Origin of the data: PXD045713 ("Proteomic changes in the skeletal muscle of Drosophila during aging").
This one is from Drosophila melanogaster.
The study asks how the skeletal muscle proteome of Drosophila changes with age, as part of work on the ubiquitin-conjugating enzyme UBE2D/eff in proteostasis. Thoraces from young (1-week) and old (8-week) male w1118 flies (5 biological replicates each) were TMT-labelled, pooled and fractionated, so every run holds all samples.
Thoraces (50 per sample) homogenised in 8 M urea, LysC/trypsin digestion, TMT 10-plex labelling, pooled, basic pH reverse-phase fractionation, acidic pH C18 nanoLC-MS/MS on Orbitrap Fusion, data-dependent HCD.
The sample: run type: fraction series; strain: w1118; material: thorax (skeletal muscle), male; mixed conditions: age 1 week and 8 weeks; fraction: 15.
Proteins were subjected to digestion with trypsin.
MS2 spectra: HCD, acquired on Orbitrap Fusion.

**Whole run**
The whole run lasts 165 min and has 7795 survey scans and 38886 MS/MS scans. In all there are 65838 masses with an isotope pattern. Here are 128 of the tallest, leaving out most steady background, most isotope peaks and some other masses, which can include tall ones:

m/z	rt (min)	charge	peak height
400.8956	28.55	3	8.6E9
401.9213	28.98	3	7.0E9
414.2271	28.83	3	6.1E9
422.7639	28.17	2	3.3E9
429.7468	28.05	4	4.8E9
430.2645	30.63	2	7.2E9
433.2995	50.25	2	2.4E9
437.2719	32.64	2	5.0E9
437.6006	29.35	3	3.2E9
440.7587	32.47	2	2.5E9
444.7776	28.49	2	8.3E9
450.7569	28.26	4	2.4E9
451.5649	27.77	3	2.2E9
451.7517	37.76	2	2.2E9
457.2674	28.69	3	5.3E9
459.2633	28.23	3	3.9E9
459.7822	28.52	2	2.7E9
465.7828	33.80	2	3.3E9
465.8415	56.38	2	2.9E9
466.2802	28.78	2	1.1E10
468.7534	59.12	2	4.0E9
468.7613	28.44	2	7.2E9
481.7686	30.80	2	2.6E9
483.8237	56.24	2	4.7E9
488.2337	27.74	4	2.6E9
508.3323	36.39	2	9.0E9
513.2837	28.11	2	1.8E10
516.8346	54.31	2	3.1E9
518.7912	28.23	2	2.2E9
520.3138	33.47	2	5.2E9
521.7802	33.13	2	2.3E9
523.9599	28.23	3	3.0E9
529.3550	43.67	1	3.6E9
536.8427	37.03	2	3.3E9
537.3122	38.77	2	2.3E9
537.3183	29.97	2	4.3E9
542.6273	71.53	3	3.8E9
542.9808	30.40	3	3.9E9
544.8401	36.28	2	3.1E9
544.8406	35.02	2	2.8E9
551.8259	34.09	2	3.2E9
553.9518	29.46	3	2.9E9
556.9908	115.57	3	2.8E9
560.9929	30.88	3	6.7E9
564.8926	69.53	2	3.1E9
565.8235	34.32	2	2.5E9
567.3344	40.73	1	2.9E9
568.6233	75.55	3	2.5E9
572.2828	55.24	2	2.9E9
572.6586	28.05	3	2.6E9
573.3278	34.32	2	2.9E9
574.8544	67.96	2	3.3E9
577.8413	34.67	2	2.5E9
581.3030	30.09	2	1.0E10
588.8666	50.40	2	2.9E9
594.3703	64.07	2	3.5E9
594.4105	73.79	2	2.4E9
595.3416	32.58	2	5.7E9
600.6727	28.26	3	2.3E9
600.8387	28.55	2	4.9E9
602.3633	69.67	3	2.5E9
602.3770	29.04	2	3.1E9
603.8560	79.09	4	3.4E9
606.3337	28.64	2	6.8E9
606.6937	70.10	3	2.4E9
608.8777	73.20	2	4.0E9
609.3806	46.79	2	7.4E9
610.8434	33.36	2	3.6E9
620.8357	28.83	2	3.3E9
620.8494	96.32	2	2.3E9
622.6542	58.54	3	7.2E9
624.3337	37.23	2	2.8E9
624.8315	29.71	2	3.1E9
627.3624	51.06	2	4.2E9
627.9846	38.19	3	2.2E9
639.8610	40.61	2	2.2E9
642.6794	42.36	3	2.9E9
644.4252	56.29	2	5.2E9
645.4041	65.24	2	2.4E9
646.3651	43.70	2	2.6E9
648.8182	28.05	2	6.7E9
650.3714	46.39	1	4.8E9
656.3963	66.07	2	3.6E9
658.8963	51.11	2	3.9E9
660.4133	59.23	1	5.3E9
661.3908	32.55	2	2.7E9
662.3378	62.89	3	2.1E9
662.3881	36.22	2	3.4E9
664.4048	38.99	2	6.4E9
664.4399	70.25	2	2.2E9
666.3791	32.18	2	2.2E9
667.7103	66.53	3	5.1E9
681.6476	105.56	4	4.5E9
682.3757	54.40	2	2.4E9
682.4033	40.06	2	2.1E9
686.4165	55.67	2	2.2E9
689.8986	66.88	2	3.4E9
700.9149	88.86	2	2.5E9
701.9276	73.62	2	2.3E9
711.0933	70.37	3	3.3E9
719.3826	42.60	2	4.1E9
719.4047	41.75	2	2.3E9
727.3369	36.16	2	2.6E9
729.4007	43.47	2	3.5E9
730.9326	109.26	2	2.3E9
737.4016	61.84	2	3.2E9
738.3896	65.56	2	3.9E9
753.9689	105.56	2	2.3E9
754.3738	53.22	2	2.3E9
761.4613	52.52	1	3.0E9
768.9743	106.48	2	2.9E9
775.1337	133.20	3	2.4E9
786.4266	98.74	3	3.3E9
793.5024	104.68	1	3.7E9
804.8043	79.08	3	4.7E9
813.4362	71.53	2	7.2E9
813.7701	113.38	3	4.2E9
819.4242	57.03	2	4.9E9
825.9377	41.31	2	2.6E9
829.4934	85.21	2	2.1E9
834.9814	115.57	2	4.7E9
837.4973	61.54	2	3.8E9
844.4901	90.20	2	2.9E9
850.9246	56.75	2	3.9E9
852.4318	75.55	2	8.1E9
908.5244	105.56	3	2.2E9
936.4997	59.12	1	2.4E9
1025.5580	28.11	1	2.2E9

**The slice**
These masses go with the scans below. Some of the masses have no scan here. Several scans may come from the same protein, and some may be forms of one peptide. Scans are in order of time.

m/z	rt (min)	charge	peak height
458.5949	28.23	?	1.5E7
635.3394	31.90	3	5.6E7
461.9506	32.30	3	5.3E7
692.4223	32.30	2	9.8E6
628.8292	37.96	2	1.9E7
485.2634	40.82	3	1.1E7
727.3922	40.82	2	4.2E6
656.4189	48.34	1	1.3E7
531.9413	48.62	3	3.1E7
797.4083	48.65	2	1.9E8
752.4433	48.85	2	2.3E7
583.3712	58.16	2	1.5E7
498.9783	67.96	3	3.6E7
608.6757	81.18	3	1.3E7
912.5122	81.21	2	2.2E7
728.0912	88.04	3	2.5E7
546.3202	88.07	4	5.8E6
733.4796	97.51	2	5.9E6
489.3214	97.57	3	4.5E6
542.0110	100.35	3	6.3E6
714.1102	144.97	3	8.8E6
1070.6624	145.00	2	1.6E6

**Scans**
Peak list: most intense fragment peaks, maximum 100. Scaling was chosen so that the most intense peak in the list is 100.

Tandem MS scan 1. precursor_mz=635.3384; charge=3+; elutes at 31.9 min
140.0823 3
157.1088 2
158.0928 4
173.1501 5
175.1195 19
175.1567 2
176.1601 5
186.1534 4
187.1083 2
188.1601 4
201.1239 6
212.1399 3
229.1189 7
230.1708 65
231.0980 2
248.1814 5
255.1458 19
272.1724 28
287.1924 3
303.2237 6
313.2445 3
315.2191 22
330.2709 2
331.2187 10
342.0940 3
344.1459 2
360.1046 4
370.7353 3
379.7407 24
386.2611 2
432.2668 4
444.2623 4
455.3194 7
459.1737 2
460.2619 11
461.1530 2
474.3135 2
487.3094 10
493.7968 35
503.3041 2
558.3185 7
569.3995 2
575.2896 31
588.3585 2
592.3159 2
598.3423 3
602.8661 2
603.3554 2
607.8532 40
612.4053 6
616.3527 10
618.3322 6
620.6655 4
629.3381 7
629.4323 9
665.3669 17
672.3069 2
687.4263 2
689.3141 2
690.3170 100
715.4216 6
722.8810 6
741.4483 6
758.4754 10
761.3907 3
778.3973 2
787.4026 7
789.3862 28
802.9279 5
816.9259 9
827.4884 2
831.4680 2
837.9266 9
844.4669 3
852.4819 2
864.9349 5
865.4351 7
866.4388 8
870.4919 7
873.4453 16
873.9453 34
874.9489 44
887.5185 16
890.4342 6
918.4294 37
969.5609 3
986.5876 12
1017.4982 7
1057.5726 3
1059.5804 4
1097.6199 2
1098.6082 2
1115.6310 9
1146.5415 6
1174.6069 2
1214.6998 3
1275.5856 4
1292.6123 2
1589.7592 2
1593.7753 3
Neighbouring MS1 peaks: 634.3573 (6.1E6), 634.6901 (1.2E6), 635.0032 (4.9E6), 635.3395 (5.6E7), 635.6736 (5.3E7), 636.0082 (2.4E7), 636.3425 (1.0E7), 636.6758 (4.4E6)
Annotation: 157.1088 [y1-H2O]; 158.0928 [y1-NH3]; 175.1195 [y1]; 201.1239 [internal-VE-CO]; 229.1189 [internal-VE]; 230.1708 [intact tag]; 255.1458 [y2-NH3]; 272.1724 [y2]; 303.2237 [a1]; 315.2191 [y3++]; 331.2187 [b1]; 342.0940 [internal-EDD-H2O]; 344.1459 [internal-DVE]; 360.1046 [internal-EDD]; 370.7353 [y4-H2O++]; 379.7407 [y4++]; 432.2668 [a2]; 444.2623 [y5++]; 455.3194 [internal-K[+229.1629]P]; 459.1737 [internal-EDDV]; 460.2619 [b2]; 487.3094 [internal-EK[+229.1629]]; 493.7968 [y6++]; 558.3185 [y7++]; 575.2896 [b3]; 598.3423 [internal-EEK[+229.1629]-H2O]; 607.8532 [y8++]; 612.4053 [y3-NH3]; 616.3527 [internal-EEK[+229.1629]]; 629.3381 [prec-H2O+++]; 629.4323 [y3]; 665.3669 [y9++]; 672.3069 [b4-H2O]; 690.3170 [b4]; 715.4216 [internal-VEEK[+229.1629]]; 722.8810 [y10++]; 741.4483 [y4-NH3]; 758.4754 [y4]; 761.3907 [a5]; 778.3973 [y11-H2O++]; 787.4026 [y11++]; 789.3862 [b5]; 816.9259 [b10++]; 870.4919 [y5-NH3]; 887.5185 [y5]; 890.4342 [a6]; 918.4294 [b6]; 969.5609 [y6-NH3]; 986.5876 [y6]; 1017.4982 [b7]; 1097.6199 [y7-H2O]; 1098.6082 [y7-NH3]; 1115.6310 [y7]; 1146.5415 [b8]; 1214.6998 [y8]; 1275.5856 [b9]
Best match: [+229.1629]-TEDDVEVEEK[+229.1629]PR
Posterior probability: 99%
Source protein: Very-long-chain (3R)-3-hydroxyacyl-CoA dehydratase (Hacd2, Q8SYI0)

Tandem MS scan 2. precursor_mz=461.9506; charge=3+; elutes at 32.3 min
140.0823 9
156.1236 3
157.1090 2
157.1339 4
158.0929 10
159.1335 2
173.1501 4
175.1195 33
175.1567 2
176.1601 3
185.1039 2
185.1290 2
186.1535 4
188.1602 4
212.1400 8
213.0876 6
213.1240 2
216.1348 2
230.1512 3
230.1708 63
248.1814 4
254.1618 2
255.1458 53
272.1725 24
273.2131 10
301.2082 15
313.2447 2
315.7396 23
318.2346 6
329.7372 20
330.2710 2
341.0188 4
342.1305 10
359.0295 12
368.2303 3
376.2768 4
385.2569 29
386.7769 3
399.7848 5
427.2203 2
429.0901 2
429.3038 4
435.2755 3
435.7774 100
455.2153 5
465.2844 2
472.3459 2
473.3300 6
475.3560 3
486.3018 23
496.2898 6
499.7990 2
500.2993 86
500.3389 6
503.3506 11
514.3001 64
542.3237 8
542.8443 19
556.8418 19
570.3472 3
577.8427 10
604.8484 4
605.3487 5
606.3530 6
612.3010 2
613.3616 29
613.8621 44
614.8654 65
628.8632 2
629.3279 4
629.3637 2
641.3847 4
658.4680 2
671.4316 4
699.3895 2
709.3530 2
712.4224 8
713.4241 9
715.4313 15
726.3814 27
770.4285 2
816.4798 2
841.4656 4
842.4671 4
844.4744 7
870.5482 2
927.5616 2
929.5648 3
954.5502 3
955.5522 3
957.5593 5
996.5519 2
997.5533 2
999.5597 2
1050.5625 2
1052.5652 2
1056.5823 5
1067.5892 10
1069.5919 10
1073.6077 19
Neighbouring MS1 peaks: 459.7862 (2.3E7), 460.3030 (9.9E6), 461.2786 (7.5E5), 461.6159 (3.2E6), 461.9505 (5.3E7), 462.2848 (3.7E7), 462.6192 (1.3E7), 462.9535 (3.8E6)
Annotation: 157.1090 [y1-H2O]; 158.0929 [y1-NH3]; 175.1195 [y1]; 213.0876 [internal-PD]; 230.1708 [intact tag]; 254.1618 [y2-H2O]; 255.1458 [y2-NH3]; 272.1725 [y2]; 273.2131 [a1]; 301.2082 [b1]; 329.7372 [b2++]; 342.1305 [internal-PDE]; 368.2303 [y3-NH3]; 385.2569 [y3]; 435.7774 [b4++]; 455.2153 [internal-PDEL]; 496.2898 [y4-H2O]; 500.2993 [b5++]; 514.3001 [y4]; 542.3237 [y7++]; 556.8418 [b6++]; 570.3472 [internal-K[+229.1629]PD]; 612.3010 [y5-NH3]; 629.3279 [y5]; 658.4680 [b2]; 699.3895 [internal-K[+229.1629]PDE]; 709.3530 [y6-NH3]; 726.3814 [y6]; 870.5482 [b4]
Best match: [+229.1629]-AK[+229.1629]PDELPR
Posterior probability: 99%
Source protein: Transmembrane protein 126 (Tmem126, Q9VLM7)

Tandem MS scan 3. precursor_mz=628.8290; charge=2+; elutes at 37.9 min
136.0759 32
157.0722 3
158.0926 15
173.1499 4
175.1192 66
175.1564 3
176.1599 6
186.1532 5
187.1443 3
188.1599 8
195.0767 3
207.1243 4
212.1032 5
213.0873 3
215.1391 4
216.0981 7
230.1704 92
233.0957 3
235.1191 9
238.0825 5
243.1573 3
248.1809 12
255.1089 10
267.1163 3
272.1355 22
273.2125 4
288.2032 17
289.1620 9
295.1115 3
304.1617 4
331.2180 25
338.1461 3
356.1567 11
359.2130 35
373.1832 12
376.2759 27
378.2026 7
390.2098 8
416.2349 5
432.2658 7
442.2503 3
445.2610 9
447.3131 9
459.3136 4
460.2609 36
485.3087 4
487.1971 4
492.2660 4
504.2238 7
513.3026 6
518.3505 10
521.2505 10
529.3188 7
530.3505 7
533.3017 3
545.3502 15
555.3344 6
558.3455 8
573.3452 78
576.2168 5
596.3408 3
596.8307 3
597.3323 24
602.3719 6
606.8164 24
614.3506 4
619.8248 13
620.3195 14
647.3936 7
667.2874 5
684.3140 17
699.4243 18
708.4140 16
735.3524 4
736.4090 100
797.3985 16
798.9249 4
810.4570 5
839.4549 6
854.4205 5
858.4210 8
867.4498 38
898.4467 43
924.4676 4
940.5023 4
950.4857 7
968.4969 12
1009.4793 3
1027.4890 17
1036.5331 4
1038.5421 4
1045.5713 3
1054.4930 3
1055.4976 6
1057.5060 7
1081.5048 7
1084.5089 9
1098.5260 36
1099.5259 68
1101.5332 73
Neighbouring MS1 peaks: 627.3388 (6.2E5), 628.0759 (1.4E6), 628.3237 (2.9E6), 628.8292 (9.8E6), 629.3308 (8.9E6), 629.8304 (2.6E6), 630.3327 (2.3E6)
Annotation: 136.0759 [Imm-Y]; 158.0926 [y1-NH3]; 175.1192 [y1]; 187.1443 [internal-TL-CO]; 215.1391 [internal-TL]; 216.0981 [internal-TN]; 230.1704 [intact tag]; 233.0957 [internal-MT]; 267.1163 [internal-YM-CO]; 272.1355 [y2-NH3]; 289.1620 [y2]; 295.1115 [internal-YM]; 331.2180 [a1]; 359.2130 [b1]; 373.1832 [y3-NH3]; 378.2026 [internal-TLY]; 390.2098 [y3]; 432.2658 [a2]; 442.2503 [b2-H2O]; 460.2609 [b2]; 504.2238 [y4-NH3]; 521.2505 [y4]; 545.3502 [a3]; 555.3344 [b3-H2O]; 573.3452 [b3]; 619.8248 [prec-H2O++]; 620.3195 [prec-NH3++]; 667.2874 [y5-NH3]; 684.3140 [y5]; 708.4140 [a4]; 736.4090 [b4]; 797.3985 [y6]; 839.4549 [a5]; 867.4498 [b5]; 898.4467 [y7]; 940.5023 [a6]; 950.4857 [b6-H2O]; 968.4969 [b6]
Best match: [+229.1629]-ETLYMTNR
Posterior probability: 99%
Source protein: protein kinase C (Pkcdelta, Q9VYN1)

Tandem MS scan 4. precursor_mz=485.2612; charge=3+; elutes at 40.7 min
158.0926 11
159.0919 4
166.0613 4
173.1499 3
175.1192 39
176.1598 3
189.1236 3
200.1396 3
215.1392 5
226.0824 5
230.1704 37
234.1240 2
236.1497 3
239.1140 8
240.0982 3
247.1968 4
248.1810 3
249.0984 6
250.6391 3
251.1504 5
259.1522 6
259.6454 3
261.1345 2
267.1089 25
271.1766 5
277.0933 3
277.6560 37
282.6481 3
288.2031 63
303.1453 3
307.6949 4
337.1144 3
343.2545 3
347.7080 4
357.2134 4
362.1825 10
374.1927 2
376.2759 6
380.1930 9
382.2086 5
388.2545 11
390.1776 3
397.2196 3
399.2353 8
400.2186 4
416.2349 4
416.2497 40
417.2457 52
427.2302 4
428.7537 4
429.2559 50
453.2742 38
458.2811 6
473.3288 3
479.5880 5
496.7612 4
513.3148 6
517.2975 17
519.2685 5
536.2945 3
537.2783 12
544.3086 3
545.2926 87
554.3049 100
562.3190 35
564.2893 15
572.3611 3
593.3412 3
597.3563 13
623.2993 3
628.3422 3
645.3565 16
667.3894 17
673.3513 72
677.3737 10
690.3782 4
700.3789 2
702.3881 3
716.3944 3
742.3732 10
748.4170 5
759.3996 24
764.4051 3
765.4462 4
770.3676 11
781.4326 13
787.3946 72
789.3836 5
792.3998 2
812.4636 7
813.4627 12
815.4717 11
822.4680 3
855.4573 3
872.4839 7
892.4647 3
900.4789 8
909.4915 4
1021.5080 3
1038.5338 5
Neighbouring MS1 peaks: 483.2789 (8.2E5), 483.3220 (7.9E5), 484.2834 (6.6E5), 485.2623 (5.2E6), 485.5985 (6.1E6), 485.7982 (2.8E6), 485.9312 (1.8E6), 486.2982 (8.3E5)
Annotation: 158.0926 [y1-NH3]; 159.0919 [Imm-W]; 175.1192 [y1]; 230.1704 [intact tag]; 239.1140 [internal-HE-CO]; 249.0984 [internal-HE-H2O]; 251.1504 [internal-IH]; 267.1089 [internal-HE]; 271.1766 [y2-NH3]; 277.6560 [y4++]; 288.2031 [y2]; 362.1825 [internal-IHE-H2O]; 380.1930 [internal-IHE]; 388.2545 [a1]; 399.2353 [y3-H2O]; 400.2186 [y3-NH3]; 416.2497 [b1]; 417.2457 [y3]; 479.5880 [prec-NH3+++]; 517.2975 [a2]; 519.2685 [b6++]; 536.2945 [y4-H2O]; 537.2783 [y4-NH3]; 545.2926 [b2]; 554.3049 [y4]; 645.3565 [a3]; 667.3894 [y5]; 673.3513 [b3]; 759.3996 [a4]; 764.4051 [y6-NH3]; 770.3676 [b4-NH3]; 781.4326 [y6]; 787.3946 [b4]; 872.4839 [a5]; 892.4647 [y7-NH3]; 900.4789 [b5]; 909.4915 [y7]; 1021.5080 [y8-NH3]; 1038.5338 [y8]
Best match: [+229.1629]-WEQNIHELR
Posterior probability: 90%
Source protein: Ubiquinone biosynthesis protein COQ4 homolog, mitochondrial (Coq4, Q9VVG6)

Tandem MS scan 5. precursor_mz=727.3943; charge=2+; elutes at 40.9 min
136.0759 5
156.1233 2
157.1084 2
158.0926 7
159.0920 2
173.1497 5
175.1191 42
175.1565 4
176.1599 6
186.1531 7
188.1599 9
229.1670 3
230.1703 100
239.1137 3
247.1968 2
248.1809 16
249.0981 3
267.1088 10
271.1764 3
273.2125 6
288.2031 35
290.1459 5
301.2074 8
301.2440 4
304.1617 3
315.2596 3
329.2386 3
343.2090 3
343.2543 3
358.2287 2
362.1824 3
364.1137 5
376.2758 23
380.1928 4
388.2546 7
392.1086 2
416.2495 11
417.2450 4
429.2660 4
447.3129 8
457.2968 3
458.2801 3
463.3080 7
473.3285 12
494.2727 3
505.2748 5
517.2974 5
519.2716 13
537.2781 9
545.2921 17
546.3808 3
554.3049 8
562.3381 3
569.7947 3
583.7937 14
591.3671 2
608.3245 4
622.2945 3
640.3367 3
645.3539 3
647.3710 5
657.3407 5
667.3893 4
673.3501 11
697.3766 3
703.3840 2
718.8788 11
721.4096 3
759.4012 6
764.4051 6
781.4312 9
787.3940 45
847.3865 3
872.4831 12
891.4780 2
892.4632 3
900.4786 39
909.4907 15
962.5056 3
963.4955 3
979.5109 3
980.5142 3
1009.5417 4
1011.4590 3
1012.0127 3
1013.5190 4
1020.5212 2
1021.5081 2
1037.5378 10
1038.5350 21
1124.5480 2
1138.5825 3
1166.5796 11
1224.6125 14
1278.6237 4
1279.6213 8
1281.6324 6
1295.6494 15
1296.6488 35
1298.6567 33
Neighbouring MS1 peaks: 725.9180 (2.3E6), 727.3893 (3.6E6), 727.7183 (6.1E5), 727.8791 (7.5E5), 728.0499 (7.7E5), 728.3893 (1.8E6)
The same neutral mass as scan 4, at another charge and at about the same time. The peaks in common include that scan's y1, y2, y3, y4, y5, y6, y7 and y8.
Annotation: 157.1084 [y1-H2O]; 158.0926 [y1-NH3]; 159.0920 [Imm-W]; 175.1191 [y1]; 230.1703 [intact tag]; 239.1137 [internal-HE-CO]; 249.0981 [internal-HE-H2O]; 267.1088 [internal-HE]; 271.1764 [y2-NH3]; 288.2031 [y2]; 362.1824 [internal-IHE-H2O]; 380.1928 [internal-IHE]; 388.2546 [a1]; 416.2495 [b1]; 417.2450 [y3]; 517.2974 [a2]; 519.2716 [b6++]; 537.2781 [y4-NH3]; 545.2921 [b2]; 554.3049 [y4]; 583.7937 [b7++]; 640.3367 [b8++]; 645.3539 [a3]; 667.3893 [y5]; 673.3501 [b3]; 718.8788 [prec-NH3++]; 759.4012 [a4]; 764.4051 [y6-NH3]; 781.4312 [y6]; 787.3940 [b4]; 872.4831 [a5]; 891.4780 [y7-H2O]; 892.4632 [y7-NH3]; 900.4786 [b5]; 909.4907 [y7]; 1009.5417 [a6]; 1021.5081 [y8-NH3]; 1037.5378 [b6]; 1038.5350 [y8]; 1138.5825 [a7]; 1166.5796 [b7]
Best match: [+229.1629]-WEQNIHELR
Posterior probability: 99%
Source protein: Ubiquinone biosynthesis protein COQ4 homolog, mitochondrial (Coq4, Q9VVG6)

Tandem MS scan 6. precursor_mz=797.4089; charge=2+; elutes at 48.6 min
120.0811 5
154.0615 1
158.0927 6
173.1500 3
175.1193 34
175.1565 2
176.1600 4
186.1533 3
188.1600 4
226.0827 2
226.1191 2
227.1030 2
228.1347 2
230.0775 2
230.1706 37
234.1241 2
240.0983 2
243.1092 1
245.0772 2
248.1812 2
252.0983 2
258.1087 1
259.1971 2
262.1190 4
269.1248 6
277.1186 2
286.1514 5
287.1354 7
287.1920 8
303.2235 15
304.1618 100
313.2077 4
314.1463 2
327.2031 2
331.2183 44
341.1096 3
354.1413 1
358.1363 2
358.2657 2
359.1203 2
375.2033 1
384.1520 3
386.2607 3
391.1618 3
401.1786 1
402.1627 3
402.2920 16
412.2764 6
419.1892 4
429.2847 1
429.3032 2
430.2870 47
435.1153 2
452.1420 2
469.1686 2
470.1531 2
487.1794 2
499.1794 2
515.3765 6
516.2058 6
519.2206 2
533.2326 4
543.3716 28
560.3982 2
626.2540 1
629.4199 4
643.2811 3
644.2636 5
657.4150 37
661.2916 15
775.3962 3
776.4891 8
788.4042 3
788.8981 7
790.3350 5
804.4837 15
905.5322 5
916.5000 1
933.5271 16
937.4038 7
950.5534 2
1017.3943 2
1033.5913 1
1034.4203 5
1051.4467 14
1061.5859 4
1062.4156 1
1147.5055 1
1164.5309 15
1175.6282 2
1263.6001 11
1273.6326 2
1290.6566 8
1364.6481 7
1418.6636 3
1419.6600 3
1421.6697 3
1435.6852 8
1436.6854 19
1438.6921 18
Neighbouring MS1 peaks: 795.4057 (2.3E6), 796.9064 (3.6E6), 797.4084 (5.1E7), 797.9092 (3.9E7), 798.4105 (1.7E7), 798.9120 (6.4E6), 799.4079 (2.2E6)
Annotation: 120.0811 [Imm-F]; 158.0927 [y1-NH3]; 175.1193 [y1]; 228.1347 [internal-IN]; 230.0775 [internal-ND]; 230.1706 [intact tag]; 234.1241 [internal-NF-CO]; 240.0983 [internal-EQ-H2O]; 243.1092 [internal-QN]; 245.0772 [internal-DE]; 258.1087 [internal-EQ]; 262.1190 [internal-NF]; 277.1186 [internal-FE]; 286.1514 [y2-H2O]; 287.1354 [y2-NH3]; 303.2235 [a1]; 304.1618 [y2]; 327.2031 [internal-VIN]; 331.2183 [b1]; 341.1096 [internal-NDE-H2O]; 358.1363 [internal-QND]; 359.1203 [internal-NDE]; 375.2033 [internal-INF]; 391.1618 [internal-NFE]; 401.1786 [y3-H2O]; 402.1627 [y3-NH3]; 402.2920 [a2]; 412.2764 [b2-H2O]; 419.1892 [y3]; 430.2870 [b2]; 487.1794 [internal-EQND]; 515.3765 [a3]; 516.2058 [y4-NH3]; 519.2206 [internal-NFEQ]; 533.2326 [y4]; 543.3716 [b3]; 629.4199 [a4]; 643.2811 [y5-H2O]; 644.2636 [y5-NH3]; 657.4150 [b4]; 661.2916 [y5]; 776.4891 [a5]; 788.4042 [prec-H2O++]; 788.8981 [prec-NH3++]; 790.3350 [y6]; 804.4837 [b5]; 905.5322 [a6]; 916.5000 [b6-NH3]; 933.5271 [b6]; 937.4038 [y7]; 1033.5913 [a7]; 1034.4203 [y8-NH3]; 1051.4467 [y8]; 1061.5859 [b7]; 1147.5055 [y9-NH3]; 1164.5309 [y9]; 1175.6282 [b8]; 1263.6001 [y10]; 1273.6326 [b9-NH3]; 1290.6566 [b9]
Best match: [+229.1629]-TVINFEQNDER
Posterior probability: 99%
Source protein: GEO08095p1 (Dmel\CG14275, Q9VLP1)

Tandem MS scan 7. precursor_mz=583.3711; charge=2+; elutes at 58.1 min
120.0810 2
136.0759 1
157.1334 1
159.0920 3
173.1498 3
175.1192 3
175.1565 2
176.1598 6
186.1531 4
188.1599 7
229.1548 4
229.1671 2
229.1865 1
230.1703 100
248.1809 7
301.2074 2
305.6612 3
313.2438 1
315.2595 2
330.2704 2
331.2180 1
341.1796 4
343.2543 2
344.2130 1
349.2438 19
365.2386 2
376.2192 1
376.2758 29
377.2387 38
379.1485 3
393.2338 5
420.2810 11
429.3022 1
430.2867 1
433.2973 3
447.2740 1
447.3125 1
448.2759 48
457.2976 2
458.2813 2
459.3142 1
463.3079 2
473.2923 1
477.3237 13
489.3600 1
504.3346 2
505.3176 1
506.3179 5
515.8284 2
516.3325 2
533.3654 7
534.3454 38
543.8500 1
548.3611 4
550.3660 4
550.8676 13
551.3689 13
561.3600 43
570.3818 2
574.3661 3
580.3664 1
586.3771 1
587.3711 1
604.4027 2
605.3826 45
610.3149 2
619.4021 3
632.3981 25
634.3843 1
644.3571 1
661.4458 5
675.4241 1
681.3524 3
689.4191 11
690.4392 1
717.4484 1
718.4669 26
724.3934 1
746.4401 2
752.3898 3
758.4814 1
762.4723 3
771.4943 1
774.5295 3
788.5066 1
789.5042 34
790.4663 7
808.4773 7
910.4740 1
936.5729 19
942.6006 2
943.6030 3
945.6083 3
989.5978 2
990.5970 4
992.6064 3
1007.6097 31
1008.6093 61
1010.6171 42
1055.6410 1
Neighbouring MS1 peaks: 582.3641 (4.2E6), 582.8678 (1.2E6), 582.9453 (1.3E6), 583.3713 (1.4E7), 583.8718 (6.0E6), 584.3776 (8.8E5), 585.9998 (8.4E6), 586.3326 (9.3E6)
Annotation: 120.0810 [Imm-F]; 230.1703 [intact tag]; 349.2438 [a1]; 376.2758 [y1]; 377.2387 [b1]; 420.2810 [a2]; 448.2759 [b2]; 459.3142 [y2-H2O]; 477.3237 [y2]; 516.3325 [y3-H2O]; 533.3654 [a3]; 534.3454 [y3]; 561.3600 [b3]; 574.3661 [prec-H2O++]; 587.3711 [y4-H2O]; 604.4027 [a4]; 605.3826 [y4]; 632.3981 [b4]; 689.4191 [b5]; 718.4669 [y5]; 762.4723 [a6]; 771.4943 [y6-H2O]; 789.5042 [y6]; 790.4663 [b6]
Best match: [+229.1629]-FALAGTK[+229.1629]
Posterior probability: 99%
Source protein: Protein tudor (tud, P25823)

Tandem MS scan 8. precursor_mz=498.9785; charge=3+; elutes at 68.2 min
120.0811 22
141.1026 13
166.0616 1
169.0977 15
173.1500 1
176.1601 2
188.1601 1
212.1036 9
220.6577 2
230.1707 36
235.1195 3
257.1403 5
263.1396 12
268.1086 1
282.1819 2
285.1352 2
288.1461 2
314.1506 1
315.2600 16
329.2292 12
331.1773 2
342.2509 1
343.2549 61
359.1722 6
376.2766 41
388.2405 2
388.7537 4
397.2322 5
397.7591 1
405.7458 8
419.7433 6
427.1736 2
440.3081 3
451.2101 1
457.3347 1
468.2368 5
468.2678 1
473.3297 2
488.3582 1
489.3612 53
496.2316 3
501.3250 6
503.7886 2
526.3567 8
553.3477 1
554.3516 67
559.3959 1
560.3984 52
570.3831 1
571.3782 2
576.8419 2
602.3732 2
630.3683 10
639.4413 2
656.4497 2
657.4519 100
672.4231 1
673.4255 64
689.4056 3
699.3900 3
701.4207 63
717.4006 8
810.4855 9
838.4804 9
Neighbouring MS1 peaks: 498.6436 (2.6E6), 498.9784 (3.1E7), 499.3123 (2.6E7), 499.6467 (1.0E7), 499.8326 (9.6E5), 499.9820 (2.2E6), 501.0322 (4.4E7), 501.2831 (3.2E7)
Annotation: 120.0811 [Imm-F]; 141.1026 [internal-PA-CO]; 169.0977 [internal-PA]; 212.1036 [internal-PN]; 230.1707 [intact tag]; 235.1195 [internal-HP]; 257.1403 [internal-FH-CO]; 282.1819 [internal-PAL]; 285.1352 [internal-FH]; 315.2600 [a1]; 329.2292 [y4++]; 343.2549 [b1]; 359.1722 [internal-PNF]; 376.2766 [y1]; 397.7591 [y5++]; 419.7433 [b5++]; 440.3081 [b2]; 468.2678 [b6++]; 489.3612 [y2]; 496.2316 [internal-PNFH]; 503.7886 [b7++]; 526.3567 [a3]; 554.3516 [b3]; 560.3984 [y3]; 576.8419 [y8++]; 639.4413 [y4-H2O]; 657.4519 [y4]; 673.4255 [a4]; 701.4207 [b4]; 810.4855 [a5]; 838.4804 [b5]
Best match: [+229.1629]-LPNFHPALK[+229.1629]
Posterior probability: 99%
Source protein: RH49330p (Sccpdh2, Q9VG81)

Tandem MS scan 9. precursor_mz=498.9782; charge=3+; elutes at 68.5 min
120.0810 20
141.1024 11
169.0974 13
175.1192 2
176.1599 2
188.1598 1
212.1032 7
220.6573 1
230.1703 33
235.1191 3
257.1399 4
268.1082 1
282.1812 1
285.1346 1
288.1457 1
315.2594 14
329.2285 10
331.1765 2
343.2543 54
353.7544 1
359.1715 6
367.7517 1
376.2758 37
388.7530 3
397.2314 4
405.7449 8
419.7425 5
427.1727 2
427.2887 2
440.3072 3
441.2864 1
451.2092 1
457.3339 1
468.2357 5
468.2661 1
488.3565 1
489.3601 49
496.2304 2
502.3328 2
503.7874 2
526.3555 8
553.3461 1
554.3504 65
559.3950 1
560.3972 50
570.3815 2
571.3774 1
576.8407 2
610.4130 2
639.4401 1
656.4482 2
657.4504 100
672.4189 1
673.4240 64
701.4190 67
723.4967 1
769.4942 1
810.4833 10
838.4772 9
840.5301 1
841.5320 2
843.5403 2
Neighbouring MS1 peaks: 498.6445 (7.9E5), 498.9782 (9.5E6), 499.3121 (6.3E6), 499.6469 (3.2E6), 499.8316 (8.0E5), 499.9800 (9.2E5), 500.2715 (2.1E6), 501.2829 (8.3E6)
Same precursor as scan 8 and at about the same time. Recurring here: that scan's b6++, b7++, y1, y2, y3, y4, y4++ and y8++.
Annotation: 120.0810 [Imm-F]; 141.1024 [internal-PA-CO]; 169.0974 [internal-PA]; 212.1032 [internal-PN]; 230.1703 [intact tag]; 235.1191 [internal-HP]; 257.1399 [internal-FH-CO]; 282.1812 [internal-PAL]; 285.1346 [internal-FH]; 315.2594 [a1]; 329.2285 [y4++]; 343.2543 [b1]; 359.1715 [internal-PNF]; 376.2758 [y1]; 419.7425 [b5++]; 440.3072 [b2]; 468.2661 [b6++]; 489.3601 [y2]; 496.2304 [internal-PNFH]; 503.7874 [b7++]; 526.3555 [a3]; 554.3504 [b3]; 560.3972 [y3]; 576.8407 [y8++]; 639.4401 [y4-H2O]; 657.4504 [y4]; 673.4240 [a4]; 701.4190 [b4]; 810.4833 [a5]; 838.4772 [b5]
Best match: [+229.1629]-LPNFHPALK[+229.1629]
Posterior probability: 99%
Source protein: RH49330p (Sccpdh2, Q9VG81)

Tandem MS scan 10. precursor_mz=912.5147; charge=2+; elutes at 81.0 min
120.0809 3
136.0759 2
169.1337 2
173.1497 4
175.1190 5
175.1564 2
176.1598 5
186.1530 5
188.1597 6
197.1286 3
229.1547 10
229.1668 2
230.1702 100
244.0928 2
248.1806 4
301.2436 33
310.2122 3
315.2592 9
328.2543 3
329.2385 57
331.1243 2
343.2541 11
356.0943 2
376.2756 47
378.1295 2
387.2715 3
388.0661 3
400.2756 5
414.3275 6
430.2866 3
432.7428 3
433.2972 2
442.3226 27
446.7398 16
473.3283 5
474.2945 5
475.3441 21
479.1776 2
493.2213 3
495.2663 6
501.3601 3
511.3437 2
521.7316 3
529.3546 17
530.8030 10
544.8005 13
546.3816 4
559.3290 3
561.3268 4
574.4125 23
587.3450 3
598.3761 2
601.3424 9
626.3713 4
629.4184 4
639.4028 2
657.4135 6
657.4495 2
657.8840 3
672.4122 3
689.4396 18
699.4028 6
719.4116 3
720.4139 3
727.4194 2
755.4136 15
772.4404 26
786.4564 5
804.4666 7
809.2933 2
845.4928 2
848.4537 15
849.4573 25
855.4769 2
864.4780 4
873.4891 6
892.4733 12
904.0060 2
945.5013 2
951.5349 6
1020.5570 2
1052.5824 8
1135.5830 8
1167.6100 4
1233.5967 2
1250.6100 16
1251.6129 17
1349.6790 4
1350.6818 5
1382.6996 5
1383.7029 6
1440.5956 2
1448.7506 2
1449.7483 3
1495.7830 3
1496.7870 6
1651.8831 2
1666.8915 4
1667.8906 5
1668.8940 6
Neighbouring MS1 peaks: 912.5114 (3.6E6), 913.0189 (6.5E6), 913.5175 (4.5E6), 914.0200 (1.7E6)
Annotation: 120.0809 [Imm-F]; 230.1702 [intact tag]; 244.0928 [internal-QD]; 301.2436 [a1]; 329.2385 [b1]; 331.1243 [internal-SQD]; 376.2756 [y1]; 378.1295 [internal-FDD]; 414.3275 [a2]; 442.3226 [b2]; 475.3441 [y2]; 479.1776 [internal-DTFD]; 501.3601 [a3]; 511.3437 [b3-H2O]; 529.3546 [b3]; 574.4125 [y3]; 629.4184 [a4]; 639.4028 [b4-H2O]; 657.4135 [b4]; 672.4122 [y4-NH3]; 689.4396 [y4]; 755.4136 [b5-NH3]; 772.4404 [b5]; 786.4564 [y5-H2O]; 804.4666 [y5]; 845.4928 [a6]; 855.4769 [b6-H2O]; 873.4891 [b6]; 904.0060 [prec-NH3++]; 951.5349 [y6]; 1020.5570 [b7]; 1052.5824 [y7]; 1135.5830 [b8]; 1167.6100 [y8]; 1250.6100 [b9]; 1251.6129 [b9 iso1]; 1349.6790 [b10]; 1350.6818 [b10 iso1]; 1382.6996 [y10]; 1383.7029 [y10 iso1]; 1448.7506 [b11]; 1449.7483 [b11 iso1]; 1495.7830 [y11]
Best match: [+229.1629]-VISQDTFDDVVK[+229.1629]
Posterior probability: 99%
Source protein: Armadillo repeat-containing protein 6 homolog (CG5721, Q7K486)

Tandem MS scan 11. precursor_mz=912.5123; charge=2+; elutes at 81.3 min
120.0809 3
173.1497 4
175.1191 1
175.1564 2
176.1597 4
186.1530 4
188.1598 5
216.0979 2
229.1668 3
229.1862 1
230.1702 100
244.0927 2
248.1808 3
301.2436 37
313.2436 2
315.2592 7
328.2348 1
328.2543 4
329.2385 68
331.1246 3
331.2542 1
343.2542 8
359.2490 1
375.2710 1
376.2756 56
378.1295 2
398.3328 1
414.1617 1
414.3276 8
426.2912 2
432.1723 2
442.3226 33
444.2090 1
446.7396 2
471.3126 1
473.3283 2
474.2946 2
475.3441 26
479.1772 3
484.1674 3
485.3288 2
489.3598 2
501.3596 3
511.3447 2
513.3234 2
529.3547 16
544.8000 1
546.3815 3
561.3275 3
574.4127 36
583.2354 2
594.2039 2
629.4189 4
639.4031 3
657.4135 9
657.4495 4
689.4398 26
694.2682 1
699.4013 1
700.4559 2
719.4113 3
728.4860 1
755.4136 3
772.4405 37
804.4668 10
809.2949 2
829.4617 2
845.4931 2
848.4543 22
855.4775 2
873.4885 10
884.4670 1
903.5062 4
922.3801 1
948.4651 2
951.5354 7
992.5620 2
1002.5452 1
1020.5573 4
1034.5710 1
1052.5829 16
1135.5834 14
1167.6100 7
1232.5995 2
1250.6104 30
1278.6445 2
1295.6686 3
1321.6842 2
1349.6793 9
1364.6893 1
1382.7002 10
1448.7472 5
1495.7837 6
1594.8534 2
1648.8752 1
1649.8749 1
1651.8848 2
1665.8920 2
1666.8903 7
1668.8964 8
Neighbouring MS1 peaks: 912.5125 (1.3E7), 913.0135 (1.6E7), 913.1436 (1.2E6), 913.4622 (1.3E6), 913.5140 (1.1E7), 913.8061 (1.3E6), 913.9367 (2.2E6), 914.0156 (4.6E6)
The same precursor as scan 10 and at about the same time. Shared peaks include scan 10's y3, y4, y5, y6, y7, y8, y10 and y11.
Annotation: 120.0809 [Imm-F]; 216.0979 [internal-SQ]; 230.1702 [intact tag]; 244.0927 [internal-QD]; 301.2436 [a1]; 329.2385 [b1]; 331.1246 [internal-SQD]; 359.2490 [y1-NH3]; 376.2756 [y1]; 378.1295 [internal-FDD]; 414.3276 [a2]; 432.1723 [internal-SQDT]; 442.3226 [b2]; 444.2090 [internal-ISQD]; 475.3441 [y2]; 479.1772 [internal-DTFD]; 501.3596 [a3]; 511.3447 [b3-H2O]; 529.3547 [b3]; 574.4127 [y3]; 629.4189 [a4]; 639.4031 [b4-H2O]; 657.4135 [b4]; 689.4398 [y4]; 755.4136 [b5-NH3]; 772.4405 [b5]; 804.4668 [y5]; 845.4931 [a6]; 855.4775 [b6-H2O]; 873.4885 [b6]; 903.5062 [prec-H2O++]; 951.5354 [y6]; 992.5620 [a7]; 1002.5452 [b7-H2O]; 1020.5573 [b7]; 1034.5710 [y7-H2O]; 1052.5829 [y7]; 1135.5834 [b8]; 1167.6100 [y8]; 1232.5995 [b9-H2O]; 1250.6104 [b9]; 1278.6445 [y9-NH3]; 1295.6686 [y9]; 1321.6842 [a10]; 1349.6793 [b10]; 1364.6893 [y10-H2O]; 1382.7002 [y10]; 1448.7472 [b11]; 1495.7837 [y11]
Best match: [+229.1629]-VISQDTFDDVVK[+229.1629]
Posterior probability: 99%
Source protein: Armadillo repeat-containing protein 6 homolog (CG5721, Q7K486)

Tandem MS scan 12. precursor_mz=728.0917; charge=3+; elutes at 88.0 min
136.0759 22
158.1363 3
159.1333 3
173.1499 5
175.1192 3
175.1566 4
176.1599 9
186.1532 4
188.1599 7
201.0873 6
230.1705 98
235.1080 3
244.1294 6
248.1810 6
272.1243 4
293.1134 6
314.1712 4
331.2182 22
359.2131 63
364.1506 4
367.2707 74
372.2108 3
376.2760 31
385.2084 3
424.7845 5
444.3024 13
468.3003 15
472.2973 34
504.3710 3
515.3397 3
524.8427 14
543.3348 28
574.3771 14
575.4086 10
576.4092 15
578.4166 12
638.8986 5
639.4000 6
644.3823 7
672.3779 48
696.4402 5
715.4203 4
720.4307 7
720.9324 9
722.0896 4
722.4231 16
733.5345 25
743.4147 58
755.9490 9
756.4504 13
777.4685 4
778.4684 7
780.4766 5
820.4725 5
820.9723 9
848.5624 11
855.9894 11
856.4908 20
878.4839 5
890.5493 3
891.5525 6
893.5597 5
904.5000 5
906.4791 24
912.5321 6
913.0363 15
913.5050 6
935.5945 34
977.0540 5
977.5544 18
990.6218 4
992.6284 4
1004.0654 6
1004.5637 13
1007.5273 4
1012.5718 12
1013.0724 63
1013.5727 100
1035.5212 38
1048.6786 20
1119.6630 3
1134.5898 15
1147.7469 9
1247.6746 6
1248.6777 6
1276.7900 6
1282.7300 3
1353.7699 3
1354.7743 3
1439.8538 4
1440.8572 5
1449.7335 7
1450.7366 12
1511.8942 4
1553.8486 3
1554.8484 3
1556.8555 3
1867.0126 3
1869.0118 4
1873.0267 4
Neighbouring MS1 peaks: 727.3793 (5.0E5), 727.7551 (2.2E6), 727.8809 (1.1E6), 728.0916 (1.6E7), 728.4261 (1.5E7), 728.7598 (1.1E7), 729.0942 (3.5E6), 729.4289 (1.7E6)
Annotation: 136.0759 [Imm-Y]; 201.0873 [internal-AE]; 230.1705 [intact tag]; 235.1080 [internal-AY]; 272.1243 [internal-AEA]; 293.1134 [internal-YE]; 314.1712 [internal-IAE]; 331.2182 [a1]; 359.2131 [b1]; 364.1506 [internal-EAY]; 367.2707 [y2++]; 376.2760 [y1]; 385.2084 [internal-IAEA]; 424.7845 [y3++]; 444.3024 [a2]; 468.3003 [y4++]; 472.2973 [b2]; 515.3397 [a3]; 524.8427 [y5++]; 543.3348 [b3]; 574.3771 [y6++]; 638.8986 [y7++]; 639.4000 [y7++ iso1]; 644.3823 [a4]; 672.3779 [b4]; 715.4203 [a5]; 720.4307 [y8++]; 720.9324 [y8++ iso1]; 722.0896 [prec-H2O+++]; 722.4231 [prec-NH3+++]; 733.5345 [y2]; 743.4147 [b5]; 755.9490 [y9++]; 756.4504 [y9++ iso1]; 820.4725 [y10++]; 820.9723 [y10++ iso1]; 848.5624 [y3]; 855.9894 [y11++]; 856.4908 [y11++ iso1]; 878.4839 [a6]; 906.4791 [b6]; 912.5321 [y12++]; 935.5945 [y4]; 1007.5273 [a7]; 1035.5212 [b7]; 1048.6786 [y5]; 1134.5898 [b8]; 1147.7469 [y6]; 1247.6746 [b9]; 1248.6777 [b9 iso1]; 1276.7900 [y7]; 1439.8538 [y8]; 1440.8572 [y8 iso1]; 1449.7335 [b11]
Best match: [+229.1629]-EIAEAYEVLSDK[+229.1629]K[+229.1629]
Posterior probability: 99%
Source protein: DnaJ protein homolog 1 (DnaJ-1, Q24133)

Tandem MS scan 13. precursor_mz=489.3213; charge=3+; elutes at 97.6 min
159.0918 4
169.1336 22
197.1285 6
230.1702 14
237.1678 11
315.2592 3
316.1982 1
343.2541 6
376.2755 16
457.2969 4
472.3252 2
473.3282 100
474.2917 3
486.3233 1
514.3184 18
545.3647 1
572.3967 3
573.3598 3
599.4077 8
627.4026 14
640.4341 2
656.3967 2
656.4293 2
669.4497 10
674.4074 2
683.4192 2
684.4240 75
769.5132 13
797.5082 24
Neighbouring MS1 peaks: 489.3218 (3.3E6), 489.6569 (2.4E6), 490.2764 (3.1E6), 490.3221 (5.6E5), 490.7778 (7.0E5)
Annotation: 169.1336 [internal-PV-CO]; 197.1285 [internal-PV]; 230.1702 [intact tag]; 237.1678 [y2++]; 315.2592 [a1]; 343.2541 [b1]; 376.2755 [y1]; 457.2969 [b2]; 473.3282 [y2]; 486.3233 [a3]; 514.3184 [b3]; 572.3967 [y3]; 599.4077 [a4]; 627.4026 [b4]; 656.4293 [a5]; 669.4497 [y4]; 684.4240 [b5]; 769.5132 [a6]; 797.5082 [b6]
Best match: [+229.1629]-INGLGLPVPK[+229.1629]
Posterior probability: 99%
Source protein: DnaJ protein homolog 1 (DnaJ-1, Q24133)

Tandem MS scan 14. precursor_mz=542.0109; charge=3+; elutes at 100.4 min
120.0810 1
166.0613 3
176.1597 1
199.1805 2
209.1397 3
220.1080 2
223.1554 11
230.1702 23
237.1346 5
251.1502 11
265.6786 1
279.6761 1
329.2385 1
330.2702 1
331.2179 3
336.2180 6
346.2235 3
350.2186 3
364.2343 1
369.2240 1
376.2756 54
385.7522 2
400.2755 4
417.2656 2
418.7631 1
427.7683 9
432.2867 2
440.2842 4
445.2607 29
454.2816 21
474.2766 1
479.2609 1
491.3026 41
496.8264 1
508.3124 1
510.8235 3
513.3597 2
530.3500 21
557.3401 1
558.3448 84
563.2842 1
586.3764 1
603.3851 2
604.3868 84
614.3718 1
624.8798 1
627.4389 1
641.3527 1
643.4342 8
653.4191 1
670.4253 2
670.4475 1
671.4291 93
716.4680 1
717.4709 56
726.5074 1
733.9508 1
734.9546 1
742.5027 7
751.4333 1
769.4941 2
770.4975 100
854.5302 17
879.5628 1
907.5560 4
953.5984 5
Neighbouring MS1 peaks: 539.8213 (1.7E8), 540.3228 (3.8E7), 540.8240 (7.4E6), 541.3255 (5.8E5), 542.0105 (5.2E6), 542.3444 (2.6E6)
Annotation: 209.1397 [internal-VH-CO]; 223.1554 [internal-HL-CO]; 230.1702 [intact tag]; 237.1346 [internal-VH]; 251.1502 [internal-HL]; 331.2179 [b1]; 350.2186 [internal-IVH]; 364.2343 [internal-HLL]; 376.2756 [y1]; 417.2656 [a2]; 418.7631 [y5-H2O++]; 427.7683 [y5++]; 440.2842 [internal-NIIV]; 445.2607 [b2]; 454.2816 [b6++]; 474.2766 [y2-NH3]; 479.2609 [internal-HLLD]; 491.3026 [y2]; 510.8235 [b7++]; 530.3500 [a3]; 558.3448 [b3]; 586.3764 [y3-H2O]; 604.3868 [y3]; 624.8798 [b9++]; 643.4342 [a4]; 653.4191 [b4-H2O]; 671.4291 [b4]; 717.4709 [y4]; 742.5027 [a5]; 770.4975 [b5]; 854.5302 [y5]; 879.5628 [a6]; 907.5560 [b6]; 953.5984 [y6]
Best match: [+229.1629]-TNIIVHLLDK[+229.1629]
Posterior probability: 99%
Source protein: Exocyst complex component 5 (Sec10, Q9XTM1)

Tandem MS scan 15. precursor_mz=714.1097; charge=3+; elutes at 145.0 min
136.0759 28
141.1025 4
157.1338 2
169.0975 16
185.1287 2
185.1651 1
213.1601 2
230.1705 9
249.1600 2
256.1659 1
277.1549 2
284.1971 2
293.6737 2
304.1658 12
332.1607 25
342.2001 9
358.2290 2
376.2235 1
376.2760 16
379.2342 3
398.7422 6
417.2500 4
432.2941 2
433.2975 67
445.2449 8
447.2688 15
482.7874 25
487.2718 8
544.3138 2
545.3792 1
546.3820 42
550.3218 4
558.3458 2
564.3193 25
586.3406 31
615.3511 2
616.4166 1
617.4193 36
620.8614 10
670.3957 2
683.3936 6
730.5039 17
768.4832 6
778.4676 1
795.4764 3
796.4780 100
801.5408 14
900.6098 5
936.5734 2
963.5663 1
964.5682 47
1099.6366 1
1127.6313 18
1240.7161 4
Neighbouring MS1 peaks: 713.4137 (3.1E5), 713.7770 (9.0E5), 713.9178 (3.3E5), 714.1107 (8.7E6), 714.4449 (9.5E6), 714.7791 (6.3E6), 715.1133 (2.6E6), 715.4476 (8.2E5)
Annotation: 136.0759 [Imm-Y]; 141.1025 [internal-PA-CO]; 157.1338 [internal-AI-CO]; 169.0975 [internal-PA]; 185.1287 [internal-AI]; 185.1651 [internal-LV-CO]; 213.1601 [internal-LV]; 230.1705 [intact tag]; 249.1600 [internal-YL-CO]; 256.1659 [internal-AIA]; 277.1549 [internal-YL]; 284.1971 [internal-LVA]; 332.1607 [internal-PAY]; 358.2290 [b1]; 376.2235 [internal-YLV]; 376.2760 [y1]; 379.2342 [internal-PIPA]; 433.2975 [y2]; 445.2449 [internal-IPAY]; 487.2718 [b2]; 544.3138 [internal-PAYLV]; 546.3820 [y3]; 558.3458 [a3]; 586.3406 [b3]; 615.3511 [internal-PAYLVA]; 617.4193 [y4]; 683.3936 [b4]; 730.5039 [y5]; 768.4832 [a5]; 778.4676 [b5-H2O]; 796.4780 [b5]; 801.5408 [y6]; 900.6098 [y7]; 936.5734 [a7]; 964.5682 [b7]; 1099.6366 [a8]; 1127.6313 [b8]; 1240.7161 [b9]
Best match: [+229.1629]-QEVPIPAYLVAIAIGK[+229.1629]
Posterior probability: 99%
Source protein: Leukotriene A(4) hydrolase (pepCG10602, Q9VJ39)

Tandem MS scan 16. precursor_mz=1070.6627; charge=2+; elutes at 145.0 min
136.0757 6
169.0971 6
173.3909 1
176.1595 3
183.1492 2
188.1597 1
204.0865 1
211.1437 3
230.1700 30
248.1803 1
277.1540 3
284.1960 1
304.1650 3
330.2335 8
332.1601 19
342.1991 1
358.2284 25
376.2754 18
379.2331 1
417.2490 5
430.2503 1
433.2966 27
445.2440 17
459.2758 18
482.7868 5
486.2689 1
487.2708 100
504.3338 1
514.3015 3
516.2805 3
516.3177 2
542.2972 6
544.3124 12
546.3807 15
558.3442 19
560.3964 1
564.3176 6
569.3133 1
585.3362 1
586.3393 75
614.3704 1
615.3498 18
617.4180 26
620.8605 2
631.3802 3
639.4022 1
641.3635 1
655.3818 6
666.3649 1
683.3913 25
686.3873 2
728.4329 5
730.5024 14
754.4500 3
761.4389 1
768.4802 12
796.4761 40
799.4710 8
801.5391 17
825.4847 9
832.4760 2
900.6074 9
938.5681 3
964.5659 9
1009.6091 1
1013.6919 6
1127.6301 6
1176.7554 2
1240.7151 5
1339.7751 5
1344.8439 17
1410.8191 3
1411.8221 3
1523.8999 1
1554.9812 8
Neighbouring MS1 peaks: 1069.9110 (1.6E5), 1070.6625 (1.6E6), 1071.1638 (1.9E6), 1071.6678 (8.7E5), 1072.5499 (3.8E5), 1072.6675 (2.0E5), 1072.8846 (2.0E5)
The same neutral mass as scan 15, in a different charge state and at about the same time. Shared peaks include that scan's b9, y1, y2, y3, y4, y5, y6 and y7.
Annotation: 136.0757 [Imm-Y]; 169.0971 [internal-PA]; 183.1492 [internal-PI-CO]; 211.1437 [internal-PI]; 230.1700 [intact tag]; 277.1540 [internal-YL]; 284.1960 [internal-LVA]; 330.2335 [a1]; 332.1601 [internal-PAY]; 358.2284 [b1]; 376.2754 [y1]; 379.2331 [internal-PIPA]; 433.2966 [y2]; 445.2440 [internal-IPAY]; 459.2758 [a2]; 487.2708 [b2]; 542.2972 [internal-PIPAY]; 544.3124 [internal-PAYLV]; 546.3807 [y3]; 558.3442 [a3]; 569.3133 [b3-NH3]; 586.3393 [b3]; 615.3498 [internal-PAYLVA]; 617.4180 [y4]; 655.3818 [internal-PIPAYL]; 666.3649 [b4-NH3]; 683.3913 [b4]; 730.5024 [y5]; 768.4802 [a5]; 796.4761 [b5]; 801.5391 [y6]; 900.6074 [y7]; 964.5659 [b7]; 1013.6919 [y8]; 1127.6301 [b8]; 1176.7554 [y9]; 1240.7151 [b9]; 1339.7751 [b10]; 1344.8439 [y11]; 1410.8191 [b11]; 1411.8221 [b11 iso1]; 1523.8999 [b12]; 1554.9812 [y13]
Best match: [+229.1629]-QEVPIPAYLVAIAIGK[+229.1629]
Posterior probability: 99%
Source protein: Leukotriene A(4) hydrolase (pepCG10602, Q9VJ39)

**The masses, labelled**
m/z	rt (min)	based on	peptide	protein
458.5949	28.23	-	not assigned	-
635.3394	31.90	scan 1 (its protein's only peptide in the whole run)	[+229.1629]-TEDDVEVEEK[+229.1629]PR	Hacd2 (rests on one peptide)
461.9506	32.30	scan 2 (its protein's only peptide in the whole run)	[+229.1629]-AK[+229.1629]PDELPR	Tmem126 (rests on one peptide)
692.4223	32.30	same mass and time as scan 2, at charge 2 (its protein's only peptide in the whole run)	[+229.1629]-AK[+229.1629]PDELPR	Tmem126 (rests on one peptide)
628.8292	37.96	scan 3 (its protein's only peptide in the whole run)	[+229.1629]-ETLYMTNR	Pkcdelta (rests on one peptide)
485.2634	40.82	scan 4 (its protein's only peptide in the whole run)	[+229.1629]-WEQNIHELR	Coq4 (rests on one peptide)
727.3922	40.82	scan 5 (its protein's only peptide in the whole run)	[+229.1629]-WEQNIHELR	Coq4 (rests on one peptide)
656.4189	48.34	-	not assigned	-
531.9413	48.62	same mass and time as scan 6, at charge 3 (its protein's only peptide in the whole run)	[+229.1629]-TVINFEQNDER	GEO08095p1 (Q9VLP1) (rests on one peptide)
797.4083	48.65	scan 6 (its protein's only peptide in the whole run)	[+229.1629]-TVINFEQNDER	GEO08095p1 (Q9VLP1) (rests on one peptide)
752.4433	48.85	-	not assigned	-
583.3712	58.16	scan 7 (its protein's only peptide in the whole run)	[+229.1629]-FALAGTK[+229.1629]	tud (rests on one peptide)
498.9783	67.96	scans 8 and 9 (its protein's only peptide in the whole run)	[+229.1629]-LPNFHPALK[+229.1629]	Sccpdh2 (rests on one peptide)
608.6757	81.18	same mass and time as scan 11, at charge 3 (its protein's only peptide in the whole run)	[+229.1629]-VISQDTFDDVVK[+229.1629]	CG5721 (rests on one peptide)
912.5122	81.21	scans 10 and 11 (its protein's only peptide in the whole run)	[+229.1629]-VISQDTFDDVVK[+229.1629]	CG5721 (rests on one peptide)
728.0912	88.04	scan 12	[+229.1629]-EIAEAYEVLSDK[+229.1629]K[+229.1629]	DnaJ-1
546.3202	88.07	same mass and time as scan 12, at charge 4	[+229.1629]-EIAEAYEVLSDK[+229.1629]K[+229.1629]	DnaJ-1
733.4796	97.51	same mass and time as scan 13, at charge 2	[+229.1629]-INGLGLPVPK[+229.1629]	DnaJ-1
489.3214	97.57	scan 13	[+229.1629]-INGLGLPVPK[+229.1629]	DnaJ-1
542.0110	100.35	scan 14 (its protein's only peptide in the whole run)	[+229.1629]-TNIIVHLLDK[+229.1629]	Sec10 (rests on one peptide)
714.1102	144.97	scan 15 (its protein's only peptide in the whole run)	[+229.1629]-QEVPIPAYLVAIAIGK[+229.1629]	Leukotriene A(4) hydrolase (Q9VJ39) (rests on one peptide)
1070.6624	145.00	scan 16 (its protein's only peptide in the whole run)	[+229.1629]-QEVPIPAYLVAIAIGK[+229.1629]	Leukotriene A(4) hydrolase (Q9VJ39) (rests on one peptide)

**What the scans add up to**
- Scans 12 and 13: 2 peptides of DnaJ protein homolog 1 (DnaJ-1, Q24133). These scans cover residues 47-59 and 291-300 of its 334 residues.